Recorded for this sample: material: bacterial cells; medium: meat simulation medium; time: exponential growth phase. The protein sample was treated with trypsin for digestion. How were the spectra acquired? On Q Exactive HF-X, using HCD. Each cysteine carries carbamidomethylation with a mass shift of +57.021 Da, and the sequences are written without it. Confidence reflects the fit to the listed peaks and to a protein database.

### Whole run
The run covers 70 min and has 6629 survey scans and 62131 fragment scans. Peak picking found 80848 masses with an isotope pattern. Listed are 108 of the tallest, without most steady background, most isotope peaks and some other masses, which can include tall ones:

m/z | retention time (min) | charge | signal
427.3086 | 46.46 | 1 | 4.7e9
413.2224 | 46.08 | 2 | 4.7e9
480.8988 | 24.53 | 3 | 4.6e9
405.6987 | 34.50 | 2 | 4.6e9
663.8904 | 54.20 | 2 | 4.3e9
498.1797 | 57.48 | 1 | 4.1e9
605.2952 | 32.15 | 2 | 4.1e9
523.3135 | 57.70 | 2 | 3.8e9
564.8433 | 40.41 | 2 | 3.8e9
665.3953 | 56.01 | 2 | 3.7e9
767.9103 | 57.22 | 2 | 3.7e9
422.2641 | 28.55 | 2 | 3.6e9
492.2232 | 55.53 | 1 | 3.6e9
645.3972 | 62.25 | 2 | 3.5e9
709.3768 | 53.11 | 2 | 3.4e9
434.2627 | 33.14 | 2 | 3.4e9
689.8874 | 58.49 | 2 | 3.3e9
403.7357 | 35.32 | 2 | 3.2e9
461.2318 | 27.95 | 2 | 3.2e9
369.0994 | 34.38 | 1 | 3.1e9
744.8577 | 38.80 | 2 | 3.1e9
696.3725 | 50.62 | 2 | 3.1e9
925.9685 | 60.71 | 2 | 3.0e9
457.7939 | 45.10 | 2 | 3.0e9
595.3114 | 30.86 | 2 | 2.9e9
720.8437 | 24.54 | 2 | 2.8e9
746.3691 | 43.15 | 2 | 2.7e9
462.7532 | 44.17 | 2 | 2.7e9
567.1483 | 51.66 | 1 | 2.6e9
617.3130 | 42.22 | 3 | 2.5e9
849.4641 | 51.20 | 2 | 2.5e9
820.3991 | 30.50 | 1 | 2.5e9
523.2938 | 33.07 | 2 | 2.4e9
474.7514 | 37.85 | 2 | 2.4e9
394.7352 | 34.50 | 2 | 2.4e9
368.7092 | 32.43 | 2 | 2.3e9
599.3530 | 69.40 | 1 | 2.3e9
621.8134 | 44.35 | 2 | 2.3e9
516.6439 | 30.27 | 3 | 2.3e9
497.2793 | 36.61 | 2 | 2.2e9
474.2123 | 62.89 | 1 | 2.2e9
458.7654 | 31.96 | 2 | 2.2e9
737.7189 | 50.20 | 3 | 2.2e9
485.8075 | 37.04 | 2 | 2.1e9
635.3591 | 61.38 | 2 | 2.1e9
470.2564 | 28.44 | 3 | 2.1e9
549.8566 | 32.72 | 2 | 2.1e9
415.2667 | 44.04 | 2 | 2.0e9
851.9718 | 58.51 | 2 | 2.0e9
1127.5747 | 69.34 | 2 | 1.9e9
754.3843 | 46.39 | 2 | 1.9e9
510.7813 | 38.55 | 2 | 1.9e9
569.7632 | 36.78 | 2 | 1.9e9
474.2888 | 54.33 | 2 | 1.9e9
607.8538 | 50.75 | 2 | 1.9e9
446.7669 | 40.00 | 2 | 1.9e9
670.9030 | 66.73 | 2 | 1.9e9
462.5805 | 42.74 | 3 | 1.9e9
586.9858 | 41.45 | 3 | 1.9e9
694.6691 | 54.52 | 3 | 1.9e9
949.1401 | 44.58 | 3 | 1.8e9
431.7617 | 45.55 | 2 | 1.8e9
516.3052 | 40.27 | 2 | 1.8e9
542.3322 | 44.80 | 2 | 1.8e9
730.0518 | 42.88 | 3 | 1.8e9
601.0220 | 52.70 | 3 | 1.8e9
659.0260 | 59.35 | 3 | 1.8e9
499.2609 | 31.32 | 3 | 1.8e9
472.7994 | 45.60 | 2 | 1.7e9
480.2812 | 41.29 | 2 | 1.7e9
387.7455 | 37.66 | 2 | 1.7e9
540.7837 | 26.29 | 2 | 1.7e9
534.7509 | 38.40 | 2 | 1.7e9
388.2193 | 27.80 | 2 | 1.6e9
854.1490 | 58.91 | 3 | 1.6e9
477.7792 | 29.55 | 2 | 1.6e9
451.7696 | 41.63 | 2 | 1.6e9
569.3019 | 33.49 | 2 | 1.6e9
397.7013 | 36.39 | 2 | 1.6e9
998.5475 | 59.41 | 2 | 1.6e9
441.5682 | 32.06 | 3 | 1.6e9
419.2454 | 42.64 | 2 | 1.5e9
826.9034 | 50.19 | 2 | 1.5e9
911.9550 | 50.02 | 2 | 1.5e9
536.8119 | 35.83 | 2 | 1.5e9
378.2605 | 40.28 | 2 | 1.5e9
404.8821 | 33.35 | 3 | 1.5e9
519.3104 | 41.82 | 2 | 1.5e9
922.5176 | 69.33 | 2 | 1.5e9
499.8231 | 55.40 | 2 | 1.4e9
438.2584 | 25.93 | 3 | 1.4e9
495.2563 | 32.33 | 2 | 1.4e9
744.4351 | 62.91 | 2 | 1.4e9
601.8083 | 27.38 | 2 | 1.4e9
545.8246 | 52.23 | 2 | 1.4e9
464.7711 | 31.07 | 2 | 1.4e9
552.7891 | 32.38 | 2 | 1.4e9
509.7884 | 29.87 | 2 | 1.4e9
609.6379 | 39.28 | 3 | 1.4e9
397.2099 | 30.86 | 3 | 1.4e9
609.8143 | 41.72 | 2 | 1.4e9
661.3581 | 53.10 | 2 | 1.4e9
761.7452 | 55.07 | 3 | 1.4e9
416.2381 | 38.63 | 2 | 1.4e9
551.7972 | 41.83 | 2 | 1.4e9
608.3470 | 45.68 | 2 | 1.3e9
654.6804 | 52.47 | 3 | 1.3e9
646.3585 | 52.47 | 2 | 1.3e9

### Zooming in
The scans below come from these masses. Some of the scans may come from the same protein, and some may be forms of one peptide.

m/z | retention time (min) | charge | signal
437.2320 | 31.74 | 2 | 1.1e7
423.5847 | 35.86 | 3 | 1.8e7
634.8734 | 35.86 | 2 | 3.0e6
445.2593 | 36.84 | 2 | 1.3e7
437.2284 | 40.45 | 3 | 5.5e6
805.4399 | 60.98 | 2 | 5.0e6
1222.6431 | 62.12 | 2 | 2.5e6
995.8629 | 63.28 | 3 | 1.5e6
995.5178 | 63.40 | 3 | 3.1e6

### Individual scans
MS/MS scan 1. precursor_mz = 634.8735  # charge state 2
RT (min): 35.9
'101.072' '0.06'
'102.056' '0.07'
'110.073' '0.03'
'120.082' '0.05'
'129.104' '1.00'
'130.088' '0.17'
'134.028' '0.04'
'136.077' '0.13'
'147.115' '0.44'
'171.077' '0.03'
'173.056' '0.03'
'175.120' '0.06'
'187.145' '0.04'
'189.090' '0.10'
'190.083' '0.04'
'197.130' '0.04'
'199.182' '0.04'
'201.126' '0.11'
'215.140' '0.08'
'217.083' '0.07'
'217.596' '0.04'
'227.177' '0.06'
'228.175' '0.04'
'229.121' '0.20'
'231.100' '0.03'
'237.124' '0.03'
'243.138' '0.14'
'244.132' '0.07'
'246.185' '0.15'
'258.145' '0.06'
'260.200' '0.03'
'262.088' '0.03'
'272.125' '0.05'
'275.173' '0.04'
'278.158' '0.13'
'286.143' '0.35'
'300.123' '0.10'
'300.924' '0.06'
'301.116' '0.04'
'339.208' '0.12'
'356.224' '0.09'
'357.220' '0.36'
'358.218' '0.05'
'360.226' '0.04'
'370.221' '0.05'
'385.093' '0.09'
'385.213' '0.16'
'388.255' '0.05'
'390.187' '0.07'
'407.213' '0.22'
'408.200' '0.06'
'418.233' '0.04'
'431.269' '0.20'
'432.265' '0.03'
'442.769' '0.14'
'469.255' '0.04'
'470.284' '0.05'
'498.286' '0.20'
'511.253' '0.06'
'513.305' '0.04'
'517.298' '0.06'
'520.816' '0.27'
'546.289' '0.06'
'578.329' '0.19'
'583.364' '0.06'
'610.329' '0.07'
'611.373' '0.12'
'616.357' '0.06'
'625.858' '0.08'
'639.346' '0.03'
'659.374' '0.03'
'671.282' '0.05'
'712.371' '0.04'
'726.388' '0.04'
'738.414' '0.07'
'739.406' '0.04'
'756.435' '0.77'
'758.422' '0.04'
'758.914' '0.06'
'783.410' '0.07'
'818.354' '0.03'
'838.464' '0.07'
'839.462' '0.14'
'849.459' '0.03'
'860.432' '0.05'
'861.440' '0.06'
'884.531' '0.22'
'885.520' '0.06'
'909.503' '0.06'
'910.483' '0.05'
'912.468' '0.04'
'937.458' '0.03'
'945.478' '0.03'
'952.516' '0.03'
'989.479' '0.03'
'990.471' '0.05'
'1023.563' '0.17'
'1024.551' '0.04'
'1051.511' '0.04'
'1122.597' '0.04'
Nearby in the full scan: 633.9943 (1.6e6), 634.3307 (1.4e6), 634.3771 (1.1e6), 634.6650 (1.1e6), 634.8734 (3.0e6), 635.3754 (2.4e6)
Matched peaks:
y1-H2O: 129.104
y1-NH3: 130.088
y1: 147.115
a2: 201.126
y2-H2O: 228.175
b2: 229.121
y2: 246.185
a3: 258.145
int. DGV: 272.125
b3: 286.143
int. DAN: 301.116
a4: 357.220
y3: 360.226
b4: 385.213
y4: 431.269
y8^2: 442.769
b5: 513.305
y10^2: 520.816
y5: 546.289
y11^2: 578.329
int. PIDANV: 610.329
prec-H2O^2: 625.858
y6: 659.374
y7-H2O: 738.414
y7-NH3: 739.406
y7: 756.435
b8: 838.464
y8: 884.531
b9: 909.503
b10: 1023.563
Best hit: IDGVKPIDANVK
Confidence: 0.99
Competing matches: none in contention
Protein: Phosphate-binding protein (RAK27_08875, A0AAW9JTA4)

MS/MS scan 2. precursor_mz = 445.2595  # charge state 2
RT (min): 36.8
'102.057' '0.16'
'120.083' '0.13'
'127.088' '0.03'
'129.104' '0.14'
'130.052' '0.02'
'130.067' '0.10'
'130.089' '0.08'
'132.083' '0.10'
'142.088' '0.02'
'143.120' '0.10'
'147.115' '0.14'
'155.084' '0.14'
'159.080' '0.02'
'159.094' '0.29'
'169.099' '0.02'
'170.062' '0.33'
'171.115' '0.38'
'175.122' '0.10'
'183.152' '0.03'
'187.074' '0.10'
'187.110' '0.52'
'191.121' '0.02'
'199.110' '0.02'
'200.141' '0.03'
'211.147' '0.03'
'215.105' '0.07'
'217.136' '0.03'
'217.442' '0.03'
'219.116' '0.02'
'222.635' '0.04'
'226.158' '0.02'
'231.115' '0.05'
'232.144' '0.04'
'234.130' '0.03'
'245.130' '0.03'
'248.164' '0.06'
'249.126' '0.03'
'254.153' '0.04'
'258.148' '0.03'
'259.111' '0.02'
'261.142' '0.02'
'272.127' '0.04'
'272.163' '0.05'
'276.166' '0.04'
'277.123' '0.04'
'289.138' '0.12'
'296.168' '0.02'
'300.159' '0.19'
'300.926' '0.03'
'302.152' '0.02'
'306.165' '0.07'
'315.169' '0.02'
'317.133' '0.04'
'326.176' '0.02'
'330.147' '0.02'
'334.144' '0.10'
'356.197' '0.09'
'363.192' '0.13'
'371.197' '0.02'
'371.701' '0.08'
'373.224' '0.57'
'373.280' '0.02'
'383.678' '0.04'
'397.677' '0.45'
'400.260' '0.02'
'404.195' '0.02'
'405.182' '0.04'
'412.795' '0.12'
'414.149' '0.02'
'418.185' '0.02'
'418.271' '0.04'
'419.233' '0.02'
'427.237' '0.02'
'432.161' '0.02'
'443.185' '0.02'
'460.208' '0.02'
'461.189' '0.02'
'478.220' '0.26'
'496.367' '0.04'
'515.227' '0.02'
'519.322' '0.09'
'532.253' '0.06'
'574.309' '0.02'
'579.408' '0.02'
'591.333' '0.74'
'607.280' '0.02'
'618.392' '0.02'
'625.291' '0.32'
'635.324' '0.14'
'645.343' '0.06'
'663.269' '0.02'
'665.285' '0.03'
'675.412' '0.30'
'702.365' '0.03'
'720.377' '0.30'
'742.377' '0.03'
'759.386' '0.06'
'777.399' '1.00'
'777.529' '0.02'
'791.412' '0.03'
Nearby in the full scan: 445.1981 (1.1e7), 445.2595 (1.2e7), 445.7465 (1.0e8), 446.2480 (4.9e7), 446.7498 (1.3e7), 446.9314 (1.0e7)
Matched peaks:
y1-H2O: 129.104
y1-NH3: 130.089
y1: 147.115
a2: 187.110
b2: 215.105
y2: 248.164
b3: 272.127
b4: 371.197
y4-H2O: 400.260
y4: 418.271
y5: 519.322
y6: 618.392
y7: 675.412
Best hit: DVGVTGITK
Confidence: 0.90
Competing matches: none in contention
Protein: Phosphate-binding protein (RAK27_08875, A0AAW9JTA4)

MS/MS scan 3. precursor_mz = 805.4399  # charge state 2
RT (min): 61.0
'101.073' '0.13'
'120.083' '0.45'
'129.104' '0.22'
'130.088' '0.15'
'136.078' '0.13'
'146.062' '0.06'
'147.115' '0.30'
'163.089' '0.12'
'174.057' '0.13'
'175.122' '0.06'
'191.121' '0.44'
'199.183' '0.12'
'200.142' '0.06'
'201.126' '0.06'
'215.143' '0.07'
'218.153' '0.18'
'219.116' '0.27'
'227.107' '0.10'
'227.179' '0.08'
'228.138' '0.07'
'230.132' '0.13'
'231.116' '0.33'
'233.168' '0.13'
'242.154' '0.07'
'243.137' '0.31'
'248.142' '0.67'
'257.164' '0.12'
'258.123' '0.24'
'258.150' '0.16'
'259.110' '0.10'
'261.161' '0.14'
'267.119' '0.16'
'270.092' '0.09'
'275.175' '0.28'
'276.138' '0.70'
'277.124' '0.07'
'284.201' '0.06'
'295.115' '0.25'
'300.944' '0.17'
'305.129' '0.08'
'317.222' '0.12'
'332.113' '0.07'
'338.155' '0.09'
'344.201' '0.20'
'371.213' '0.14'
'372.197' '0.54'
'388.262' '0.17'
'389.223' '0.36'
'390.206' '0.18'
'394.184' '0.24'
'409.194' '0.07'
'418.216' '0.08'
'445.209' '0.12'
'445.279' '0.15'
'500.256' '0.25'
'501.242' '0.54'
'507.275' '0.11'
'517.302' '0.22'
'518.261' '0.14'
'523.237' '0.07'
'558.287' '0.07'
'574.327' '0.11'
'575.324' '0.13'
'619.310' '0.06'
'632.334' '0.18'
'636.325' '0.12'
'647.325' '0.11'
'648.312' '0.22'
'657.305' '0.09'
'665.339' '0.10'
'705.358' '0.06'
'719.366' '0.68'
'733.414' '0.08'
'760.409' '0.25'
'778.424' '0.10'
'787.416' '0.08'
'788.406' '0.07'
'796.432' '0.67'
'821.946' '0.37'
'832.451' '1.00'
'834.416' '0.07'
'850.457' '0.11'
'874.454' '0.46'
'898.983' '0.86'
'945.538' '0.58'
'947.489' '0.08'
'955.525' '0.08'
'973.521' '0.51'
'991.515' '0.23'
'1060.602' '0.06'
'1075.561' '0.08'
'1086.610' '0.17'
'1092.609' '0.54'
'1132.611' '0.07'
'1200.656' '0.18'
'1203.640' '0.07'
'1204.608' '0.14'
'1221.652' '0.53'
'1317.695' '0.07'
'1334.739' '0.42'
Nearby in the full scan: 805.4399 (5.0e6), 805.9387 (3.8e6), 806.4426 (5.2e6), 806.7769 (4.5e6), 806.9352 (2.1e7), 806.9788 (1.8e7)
Matched peaks:
a1: 101.073
F immonium: 120.083
y1-H2O: 129.104
y1-NH3: 130.088
y1: 147.115
int. IL-CO: 199.183
int. LS: 201.126
int. IE-CO: 215.143
int. IL: 227.179
int. FI-CO: 233.168
int. IQ: 242.154
int. IE: 243.137
a2: 248.142
y2-H2O: 257.164
y2-NH3: 258.150
b2-NH3: 259.110
int. FI: 261.161
y2: 275.175
b2: 276.138
int. EF: 277.124
int. SDE: 332.113
b3-H2O: 371.213
b3-NH3: 372.197
y3: 388.262
b3: 389.223
int. FIE: 390.206
b4-H2O: 500.256
b4-NH3: 501.242
y4: 517.302
y5: 632.334
b5-H2O: 647.325
b5-NH3: 648.312
b5: 665.339
y6: 719.366
b6-H2O: 760.409
b6: 778.424
prec-H2O^2: 796.432
y7: 832.451
y8: 945.538
b9-H2O: 1075.561
y9: 1092.609
y10-H2O: 1203.640
b10-H2O: 1204.608
y10: 1221.652
b11-H2O: 1317.695
y11: 1334.739
Best hit: QFIEFILSDEIQK
Confidence: 0.99
Competing matches: none in contention
Protein: Phosphate-binding protein (RAK27_08875, A0AAW9JTA4)

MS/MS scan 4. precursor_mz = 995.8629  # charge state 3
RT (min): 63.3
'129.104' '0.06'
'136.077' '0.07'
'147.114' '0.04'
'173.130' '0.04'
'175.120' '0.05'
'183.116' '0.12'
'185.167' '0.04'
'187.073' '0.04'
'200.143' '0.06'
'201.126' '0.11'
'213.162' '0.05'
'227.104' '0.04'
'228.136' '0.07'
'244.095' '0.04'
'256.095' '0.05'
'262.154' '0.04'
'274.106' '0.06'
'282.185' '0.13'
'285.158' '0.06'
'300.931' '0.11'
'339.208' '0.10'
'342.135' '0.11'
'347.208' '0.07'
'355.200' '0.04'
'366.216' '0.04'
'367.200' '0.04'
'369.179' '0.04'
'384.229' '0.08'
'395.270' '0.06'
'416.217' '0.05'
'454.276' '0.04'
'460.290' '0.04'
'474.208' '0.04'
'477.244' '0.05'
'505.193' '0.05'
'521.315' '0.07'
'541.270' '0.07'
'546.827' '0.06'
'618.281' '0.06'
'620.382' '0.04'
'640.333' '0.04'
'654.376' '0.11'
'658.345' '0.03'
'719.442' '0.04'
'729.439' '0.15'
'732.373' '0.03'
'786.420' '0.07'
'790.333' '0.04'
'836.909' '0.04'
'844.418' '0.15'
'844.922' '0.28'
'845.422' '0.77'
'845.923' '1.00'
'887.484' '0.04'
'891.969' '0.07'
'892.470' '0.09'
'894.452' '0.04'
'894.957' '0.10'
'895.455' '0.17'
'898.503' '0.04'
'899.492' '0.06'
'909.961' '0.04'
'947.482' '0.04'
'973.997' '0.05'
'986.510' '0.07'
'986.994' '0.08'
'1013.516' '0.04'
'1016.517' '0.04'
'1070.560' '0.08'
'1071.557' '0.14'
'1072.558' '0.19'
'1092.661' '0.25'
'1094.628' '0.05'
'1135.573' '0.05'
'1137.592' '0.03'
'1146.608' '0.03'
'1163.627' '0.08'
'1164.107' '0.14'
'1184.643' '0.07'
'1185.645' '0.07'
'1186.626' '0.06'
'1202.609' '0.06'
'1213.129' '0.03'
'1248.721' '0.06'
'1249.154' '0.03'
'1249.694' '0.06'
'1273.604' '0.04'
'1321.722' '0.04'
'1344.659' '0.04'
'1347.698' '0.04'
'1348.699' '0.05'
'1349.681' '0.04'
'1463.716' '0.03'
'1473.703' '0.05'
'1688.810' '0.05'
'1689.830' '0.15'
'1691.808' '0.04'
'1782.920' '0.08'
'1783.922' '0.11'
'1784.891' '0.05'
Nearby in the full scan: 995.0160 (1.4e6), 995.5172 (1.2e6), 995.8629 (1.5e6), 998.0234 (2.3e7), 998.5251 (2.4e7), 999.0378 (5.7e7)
Matched peaks:
y1-H2O: 129.104
y1: 147.114
b2: 187.073
b3-H2O: 256.095
b3: 274.106
b4-H2O: 369.179
y4: 454.276
b6-H2O: 541.270
b7-H2O: 640.333
b7: 658.345
y8: 887.484
y17^2: 891.969
y17^2 iso1: 892.470
y18-NH3^2: 947.482
y9: 1016.517
y11: 1202.609
y24^2: 1213.129
y12: 1273.604
y13: 1344.659
y14: 1473.703
y17: 1782.920
y17 iso1: 1783.922
Best hit: GESITAVGSSALQPLVEAAGEEFSAQHLGK with an M+2 precursor
Confidence: 0.80
Competing matches: GESITAVGSSALQ[Deamidated]PLVEAAGEEFSAQHLGK with an M+1 precursor (0.05)
Either deamidation, or the instrument picked a heavier isotope.
Protein: Phosphate-binding protein (RAK27_08875, A0AAW9JTA4)

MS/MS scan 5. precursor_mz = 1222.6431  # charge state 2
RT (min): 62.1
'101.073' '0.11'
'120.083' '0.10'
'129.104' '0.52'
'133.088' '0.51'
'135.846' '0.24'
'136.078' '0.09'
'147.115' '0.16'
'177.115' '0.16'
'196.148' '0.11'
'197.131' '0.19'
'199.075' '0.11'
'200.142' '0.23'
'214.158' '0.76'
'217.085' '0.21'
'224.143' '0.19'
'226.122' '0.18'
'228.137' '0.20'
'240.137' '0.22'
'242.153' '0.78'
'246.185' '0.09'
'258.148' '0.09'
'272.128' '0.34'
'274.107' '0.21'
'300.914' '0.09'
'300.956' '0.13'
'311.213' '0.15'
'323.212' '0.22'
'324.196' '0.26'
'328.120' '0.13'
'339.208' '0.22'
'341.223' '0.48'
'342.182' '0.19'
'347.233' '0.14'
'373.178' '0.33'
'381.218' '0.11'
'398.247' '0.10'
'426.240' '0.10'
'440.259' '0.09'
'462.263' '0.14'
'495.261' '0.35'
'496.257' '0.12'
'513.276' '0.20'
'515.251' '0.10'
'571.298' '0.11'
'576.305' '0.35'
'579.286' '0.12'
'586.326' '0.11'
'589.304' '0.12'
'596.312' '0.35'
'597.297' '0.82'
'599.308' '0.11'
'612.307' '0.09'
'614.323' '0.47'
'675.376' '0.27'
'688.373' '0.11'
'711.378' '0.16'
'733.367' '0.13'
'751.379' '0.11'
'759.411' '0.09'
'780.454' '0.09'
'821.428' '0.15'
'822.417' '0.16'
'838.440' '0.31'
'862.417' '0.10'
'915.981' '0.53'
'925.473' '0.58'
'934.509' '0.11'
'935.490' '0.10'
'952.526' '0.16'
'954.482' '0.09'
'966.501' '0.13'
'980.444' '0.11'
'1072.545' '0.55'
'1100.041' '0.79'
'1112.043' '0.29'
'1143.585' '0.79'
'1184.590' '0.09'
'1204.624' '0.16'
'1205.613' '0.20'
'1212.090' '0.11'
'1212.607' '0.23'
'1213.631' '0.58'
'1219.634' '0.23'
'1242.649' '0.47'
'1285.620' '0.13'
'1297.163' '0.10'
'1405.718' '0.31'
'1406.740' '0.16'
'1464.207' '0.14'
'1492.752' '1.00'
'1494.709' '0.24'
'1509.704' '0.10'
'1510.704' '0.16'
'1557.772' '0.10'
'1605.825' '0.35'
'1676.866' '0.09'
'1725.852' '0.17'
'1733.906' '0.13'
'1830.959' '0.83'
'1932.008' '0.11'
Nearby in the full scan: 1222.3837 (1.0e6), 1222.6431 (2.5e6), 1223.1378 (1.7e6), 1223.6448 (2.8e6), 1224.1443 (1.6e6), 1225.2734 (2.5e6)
Matched peaks:
a1: 101.073
F immonium: 120.083
y1-H2O: 129.104
Y immonium: 136.078
y1: 147.115
int. DT-H2O: 199.075
a2: 214.158
int. DT: 217.085
b2-H2O: 224.143
int. PGA: 226.122
b2: 242.153
y2: 246.185
int. VGD: 272.128
int. GDT: 274.107
b3-H2O: 323.212
b3-NH3: 324.196
int. PGAI: 339.208
b3: 341.223
y3: 347.233
int. VGDT: 373.178
b4-NH3: 381.218
b4: 398.247
int. PGAIS: 426.240
y4: 462.263
b5-H2O: 495.261
b5: 513.276
y5: 576.305
a6: 586.326
int. PGAISY: 589.304
b6-H2O: 596.312
b6-NH3: 597.297
b6: 614.323
y6: 675.376
b7: 711.378
b8-NH3: 751.379
b9-H2O: 821.428
b9-NH3: 822.417
y7: 838.440
y17^2: 915.981
y8: 925.473
b10-H2O: 934.509
b10-NH3: 935.490
b10: 952.526
y18^2: 966.501
y9: 1072.545
y10: 1143.585
prec-H2O^2: 1213.631
y11: 1242.649
y12: 1405.718
y13: 1492.752
y14: 1605.825
y15: 1676.866
y16: 1733.906
y17: 1830.959
y18: 1932.008
Best hit: QIVGDTPGAISYVAFSYVNDTVK
Confidence: 0.99
Competing matches: none in contention
Protein: Phosphate-binding protein (RAK27_08875, A0AAW9JTA4)

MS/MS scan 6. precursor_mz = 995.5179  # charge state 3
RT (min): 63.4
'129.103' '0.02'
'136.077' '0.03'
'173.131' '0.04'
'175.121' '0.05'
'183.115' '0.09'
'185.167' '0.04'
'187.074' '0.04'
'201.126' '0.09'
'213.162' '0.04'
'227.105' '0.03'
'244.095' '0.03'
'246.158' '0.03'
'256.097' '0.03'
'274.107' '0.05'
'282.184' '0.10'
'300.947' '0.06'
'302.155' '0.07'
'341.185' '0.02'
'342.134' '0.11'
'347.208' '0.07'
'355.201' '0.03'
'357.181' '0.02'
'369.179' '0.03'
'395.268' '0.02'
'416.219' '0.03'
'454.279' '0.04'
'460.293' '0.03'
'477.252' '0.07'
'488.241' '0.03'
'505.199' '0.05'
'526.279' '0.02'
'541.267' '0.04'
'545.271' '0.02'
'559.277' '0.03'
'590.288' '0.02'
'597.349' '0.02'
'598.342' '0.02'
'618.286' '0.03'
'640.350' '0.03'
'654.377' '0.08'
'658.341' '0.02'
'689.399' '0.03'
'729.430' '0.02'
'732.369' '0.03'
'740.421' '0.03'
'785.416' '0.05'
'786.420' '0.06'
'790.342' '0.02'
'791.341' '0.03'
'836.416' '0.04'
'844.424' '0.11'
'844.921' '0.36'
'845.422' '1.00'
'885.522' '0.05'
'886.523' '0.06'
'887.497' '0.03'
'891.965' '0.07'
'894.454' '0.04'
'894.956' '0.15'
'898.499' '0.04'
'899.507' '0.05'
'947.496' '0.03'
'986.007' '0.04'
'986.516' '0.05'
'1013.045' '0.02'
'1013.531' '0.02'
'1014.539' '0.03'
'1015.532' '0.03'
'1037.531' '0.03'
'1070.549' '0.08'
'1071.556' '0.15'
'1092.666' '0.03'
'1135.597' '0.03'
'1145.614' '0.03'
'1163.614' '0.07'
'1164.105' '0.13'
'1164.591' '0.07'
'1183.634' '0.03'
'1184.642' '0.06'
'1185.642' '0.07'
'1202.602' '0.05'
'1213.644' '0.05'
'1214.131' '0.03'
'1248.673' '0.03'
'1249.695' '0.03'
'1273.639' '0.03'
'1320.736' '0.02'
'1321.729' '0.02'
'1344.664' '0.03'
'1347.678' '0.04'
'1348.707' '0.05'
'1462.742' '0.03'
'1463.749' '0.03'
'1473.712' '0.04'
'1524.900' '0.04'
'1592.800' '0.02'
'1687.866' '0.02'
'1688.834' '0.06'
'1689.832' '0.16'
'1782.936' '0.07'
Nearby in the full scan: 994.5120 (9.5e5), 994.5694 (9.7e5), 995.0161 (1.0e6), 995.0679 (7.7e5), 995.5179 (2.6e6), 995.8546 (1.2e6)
Matched peaks:
y1-H2O: 129.103
b2: 187.074
b3-H2O: 256.097
b3: 274.107
b4-H2O: 369.179
y4: 454.279
b5: 488.241
b6-H2O: 541.267
b6: 559.277
b7: 658.341
y7: 740.421
y17^2: 891.965
y23^2: 1164.105
b13: 1202.602
y12: 1273.639
y13: 1344.664
y14: 1473.712
b19: 1782.936
Best hit: GESITAVGSSALQ[Deamidated]PLVEAAGEEFSAQHLGK
Confidence: 0.55
Competing matches: GESITAVGSSALQPLVEAAGEEFSAQHLGK with an M+1 precursor (0.35)
Either deamidation, or the instrument picked a heavier isotope.
Protein: Phosphate-binding protein (RAK27_08875, A0AAW9JTA4)

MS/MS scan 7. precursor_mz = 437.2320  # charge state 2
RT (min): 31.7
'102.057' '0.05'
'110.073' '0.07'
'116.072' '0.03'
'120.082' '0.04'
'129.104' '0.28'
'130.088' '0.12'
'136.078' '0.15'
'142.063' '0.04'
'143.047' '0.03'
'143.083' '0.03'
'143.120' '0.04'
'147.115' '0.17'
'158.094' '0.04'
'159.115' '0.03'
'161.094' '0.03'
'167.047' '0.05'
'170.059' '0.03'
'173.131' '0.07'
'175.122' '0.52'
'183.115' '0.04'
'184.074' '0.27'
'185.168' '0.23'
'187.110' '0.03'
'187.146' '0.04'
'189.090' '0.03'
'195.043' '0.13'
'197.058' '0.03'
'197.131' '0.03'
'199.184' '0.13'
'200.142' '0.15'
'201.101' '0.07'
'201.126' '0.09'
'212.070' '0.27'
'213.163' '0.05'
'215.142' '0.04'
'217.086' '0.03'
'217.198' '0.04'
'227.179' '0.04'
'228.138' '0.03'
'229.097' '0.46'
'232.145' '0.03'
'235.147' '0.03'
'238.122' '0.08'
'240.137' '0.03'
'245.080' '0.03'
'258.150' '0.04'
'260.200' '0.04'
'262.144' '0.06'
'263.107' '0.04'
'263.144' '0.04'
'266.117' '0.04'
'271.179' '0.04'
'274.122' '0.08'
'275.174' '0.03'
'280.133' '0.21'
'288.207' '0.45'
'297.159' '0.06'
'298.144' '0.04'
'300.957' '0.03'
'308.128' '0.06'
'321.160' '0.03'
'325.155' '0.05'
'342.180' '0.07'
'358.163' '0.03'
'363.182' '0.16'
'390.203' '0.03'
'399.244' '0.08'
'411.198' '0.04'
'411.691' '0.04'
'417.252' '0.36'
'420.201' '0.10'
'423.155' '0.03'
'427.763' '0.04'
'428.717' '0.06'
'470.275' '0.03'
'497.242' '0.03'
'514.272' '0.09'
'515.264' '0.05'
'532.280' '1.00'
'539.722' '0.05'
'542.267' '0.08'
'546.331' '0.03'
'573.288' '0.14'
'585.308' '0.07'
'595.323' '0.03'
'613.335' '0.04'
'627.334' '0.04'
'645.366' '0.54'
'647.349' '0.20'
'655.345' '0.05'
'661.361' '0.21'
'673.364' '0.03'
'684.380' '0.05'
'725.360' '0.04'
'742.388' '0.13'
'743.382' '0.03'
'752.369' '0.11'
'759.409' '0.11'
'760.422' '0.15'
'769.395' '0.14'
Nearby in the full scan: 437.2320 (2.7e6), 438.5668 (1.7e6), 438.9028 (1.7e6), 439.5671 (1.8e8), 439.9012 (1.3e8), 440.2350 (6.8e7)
Matched peaks: no ion series assigned
Best hit: no peptide assigned

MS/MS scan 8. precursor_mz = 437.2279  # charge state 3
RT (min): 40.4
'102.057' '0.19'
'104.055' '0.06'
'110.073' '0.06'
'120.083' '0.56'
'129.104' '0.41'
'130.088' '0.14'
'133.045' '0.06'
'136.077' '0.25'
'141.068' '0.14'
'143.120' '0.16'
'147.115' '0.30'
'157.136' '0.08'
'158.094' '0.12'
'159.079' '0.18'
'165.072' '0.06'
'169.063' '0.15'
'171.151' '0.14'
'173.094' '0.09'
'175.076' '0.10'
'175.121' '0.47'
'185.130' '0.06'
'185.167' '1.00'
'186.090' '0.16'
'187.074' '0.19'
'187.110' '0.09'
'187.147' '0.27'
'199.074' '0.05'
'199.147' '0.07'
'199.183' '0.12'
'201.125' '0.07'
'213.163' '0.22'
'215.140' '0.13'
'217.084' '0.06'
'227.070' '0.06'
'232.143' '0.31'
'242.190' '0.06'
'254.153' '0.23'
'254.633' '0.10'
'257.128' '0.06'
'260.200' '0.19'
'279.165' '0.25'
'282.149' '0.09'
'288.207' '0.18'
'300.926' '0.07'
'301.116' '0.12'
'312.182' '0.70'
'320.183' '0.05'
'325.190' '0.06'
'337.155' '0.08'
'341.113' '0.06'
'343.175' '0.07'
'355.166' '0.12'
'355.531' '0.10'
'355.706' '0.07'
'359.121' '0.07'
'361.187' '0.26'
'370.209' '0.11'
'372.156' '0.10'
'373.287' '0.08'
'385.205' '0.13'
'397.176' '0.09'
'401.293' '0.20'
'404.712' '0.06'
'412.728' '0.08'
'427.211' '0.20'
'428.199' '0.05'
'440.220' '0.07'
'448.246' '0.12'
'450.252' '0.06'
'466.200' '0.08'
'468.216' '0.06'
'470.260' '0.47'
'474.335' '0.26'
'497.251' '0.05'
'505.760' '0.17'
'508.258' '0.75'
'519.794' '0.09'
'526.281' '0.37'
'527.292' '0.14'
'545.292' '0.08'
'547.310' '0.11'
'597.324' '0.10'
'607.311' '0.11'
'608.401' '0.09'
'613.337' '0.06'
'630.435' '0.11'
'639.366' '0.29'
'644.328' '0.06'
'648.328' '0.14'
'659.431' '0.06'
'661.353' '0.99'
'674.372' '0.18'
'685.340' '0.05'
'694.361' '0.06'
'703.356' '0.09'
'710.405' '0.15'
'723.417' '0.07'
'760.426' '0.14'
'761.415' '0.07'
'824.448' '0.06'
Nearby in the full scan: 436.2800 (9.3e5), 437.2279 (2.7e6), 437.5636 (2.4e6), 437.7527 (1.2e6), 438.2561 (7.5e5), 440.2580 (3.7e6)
Matched peaks:
a1: 102.057
H immonium: 110.073
y1-NH3: 158.094
a2: 159.079
b2-H2O: 169.063
y1: 175.121
b2: 187.074
int. ANA: 257.128
b3-H2O: 282.149
int. DAN: 301.116
y2: 312.182
y5^2: 320.183
y6^2: 355.706
int. DANA: 372.156
b4-H2O: 397.176
y7^2: 412.728
y3: 427.211
y8^2: 448.246
b5-H2O: 468.216
y9-NH3^2: 497.251
y9^2: 505.760
y4: 526.281
y5: 639.366
y6: 710.405
y7: 824.448
Best hit: EGIDANALVDHR
Confidence: 0.99
Competing matches: none in contention
Protein: Phosphate-binding protein (RAK27_08875, A0AAW9JTA4)

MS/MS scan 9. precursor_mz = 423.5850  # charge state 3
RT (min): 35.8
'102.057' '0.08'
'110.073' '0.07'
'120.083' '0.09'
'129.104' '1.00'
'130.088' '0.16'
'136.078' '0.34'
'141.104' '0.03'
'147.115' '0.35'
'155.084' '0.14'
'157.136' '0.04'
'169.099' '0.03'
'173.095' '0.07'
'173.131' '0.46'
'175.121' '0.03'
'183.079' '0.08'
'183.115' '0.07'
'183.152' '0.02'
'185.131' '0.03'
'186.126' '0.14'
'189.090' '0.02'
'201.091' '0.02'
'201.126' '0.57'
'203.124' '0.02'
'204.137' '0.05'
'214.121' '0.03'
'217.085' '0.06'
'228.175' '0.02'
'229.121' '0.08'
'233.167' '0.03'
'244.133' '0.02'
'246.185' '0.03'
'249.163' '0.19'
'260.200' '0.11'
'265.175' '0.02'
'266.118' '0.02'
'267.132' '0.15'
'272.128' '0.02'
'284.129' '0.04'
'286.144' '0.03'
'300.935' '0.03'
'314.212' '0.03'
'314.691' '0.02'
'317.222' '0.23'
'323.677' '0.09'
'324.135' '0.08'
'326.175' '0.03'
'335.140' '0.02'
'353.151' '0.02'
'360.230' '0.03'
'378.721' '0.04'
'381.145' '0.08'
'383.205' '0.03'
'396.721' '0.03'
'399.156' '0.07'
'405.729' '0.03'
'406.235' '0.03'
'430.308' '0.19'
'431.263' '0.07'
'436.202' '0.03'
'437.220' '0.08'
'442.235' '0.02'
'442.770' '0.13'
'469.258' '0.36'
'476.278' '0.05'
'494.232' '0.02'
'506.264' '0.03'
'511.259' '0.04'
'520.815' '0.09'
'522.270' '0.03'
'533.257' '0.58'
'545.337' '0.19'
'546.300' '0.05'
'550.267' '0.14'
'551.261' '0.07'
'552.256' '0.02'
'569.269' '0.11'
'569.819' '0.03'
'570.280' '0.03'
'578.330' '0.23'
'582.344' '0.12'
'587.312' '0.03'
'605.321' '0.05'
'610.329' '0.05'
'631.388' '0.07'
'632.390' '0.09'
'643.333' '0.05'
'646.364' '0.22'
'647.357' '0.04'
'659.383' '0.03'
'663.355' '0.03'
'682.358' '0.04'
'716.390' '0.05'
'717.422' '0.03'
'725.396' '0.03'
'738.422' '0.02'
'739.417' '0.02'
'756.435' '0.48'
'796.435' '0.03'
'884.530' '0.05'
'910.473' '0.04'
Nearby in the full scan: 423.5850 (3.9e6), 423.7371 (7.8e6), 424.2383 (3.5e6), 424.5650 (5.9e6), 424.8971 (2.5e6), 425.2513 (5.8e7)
The same neutral mass as scan 1, at another charge and at about the same time. Shared peaks include that scan's y4, y5, y6, y7, y8, y8^2, y10^2 and y11^2.
Matched peaks:
y1-H2O: 129.104
y1-NH3: 130.088
y1: 147.115
a2: 201.126
y2-H2O: 228.175
b2: 229.121
y2: 246.185
int. DGV: 272.128
b3: 286.144
int. PID: 326.175
y3: 360.230
y7^2: 378.721
y4: 431.263
y8^2: 442.770
int. PIDAN: 511.259
y10^2: 520.815
y5: 546.300
y11-NH3^2: 569.819
y11^2: 578.330
int. PIDANV: 610.329
y6: 659.383
y7-H2O: 738.422
y7: 756.435
y8: 884.530
Best hit: IDGVKPIDANVK
Confidence: 0.99
Competing matches: none in contention
Protein: Phosphate-binding protein (RAK27_08875, A0AAW9JTA4)

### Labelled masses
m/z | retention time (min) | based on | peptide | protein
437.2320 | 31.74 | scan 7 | unknown | -
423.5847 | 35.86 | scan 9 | IDGVKPIDANVK | Phosphate-binding protein (A0AAW9JTA4)
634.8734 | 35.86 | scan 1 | IDGVKPIDANVK | Phosphate-binding protein (A0AAW9JTA4)
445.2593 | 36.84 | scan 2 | DVGVTGITK | Phosphate-binding protein (A0AAW9JTA4)
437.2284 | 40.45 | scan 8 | EGIDANALVDHR | Phosphate-binding protein (A0AAW9JTA4)
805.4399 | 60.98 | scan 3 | QFIEFILSDEIQK | Phosphate-binding protein (A0AAW9JTA4)
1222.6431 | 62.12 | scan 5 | QIVGDTPGAISYVAFSYVNDTVK | Phosphate-binding protein (A0AAW9JTA4)
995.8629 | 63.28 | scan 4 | GESITAVGSSALQPLVEAAGEEFSAQHLGK with an M+2 precursor (uncertain) | Phosphate-binding protein (A0AAW9JTA4)
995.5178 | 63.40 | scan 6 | GESITAVGSSALQ[Deamidated]PLVEAAGEEFSAQHLGK (uncertain) | Phosphate-binding protein (A0AAW9JTA4)

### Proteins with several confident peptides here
- Scans 1, 2, 3, 4, 5, 6, 8 and 9: 6 peptides of Phosphate-binding protein (RAK27_08875, A0AAW9JTA4). These scans cover residues 27-56, 90-101, 114-122, 185-207, 211-222 and 246-258 of its 285 residues.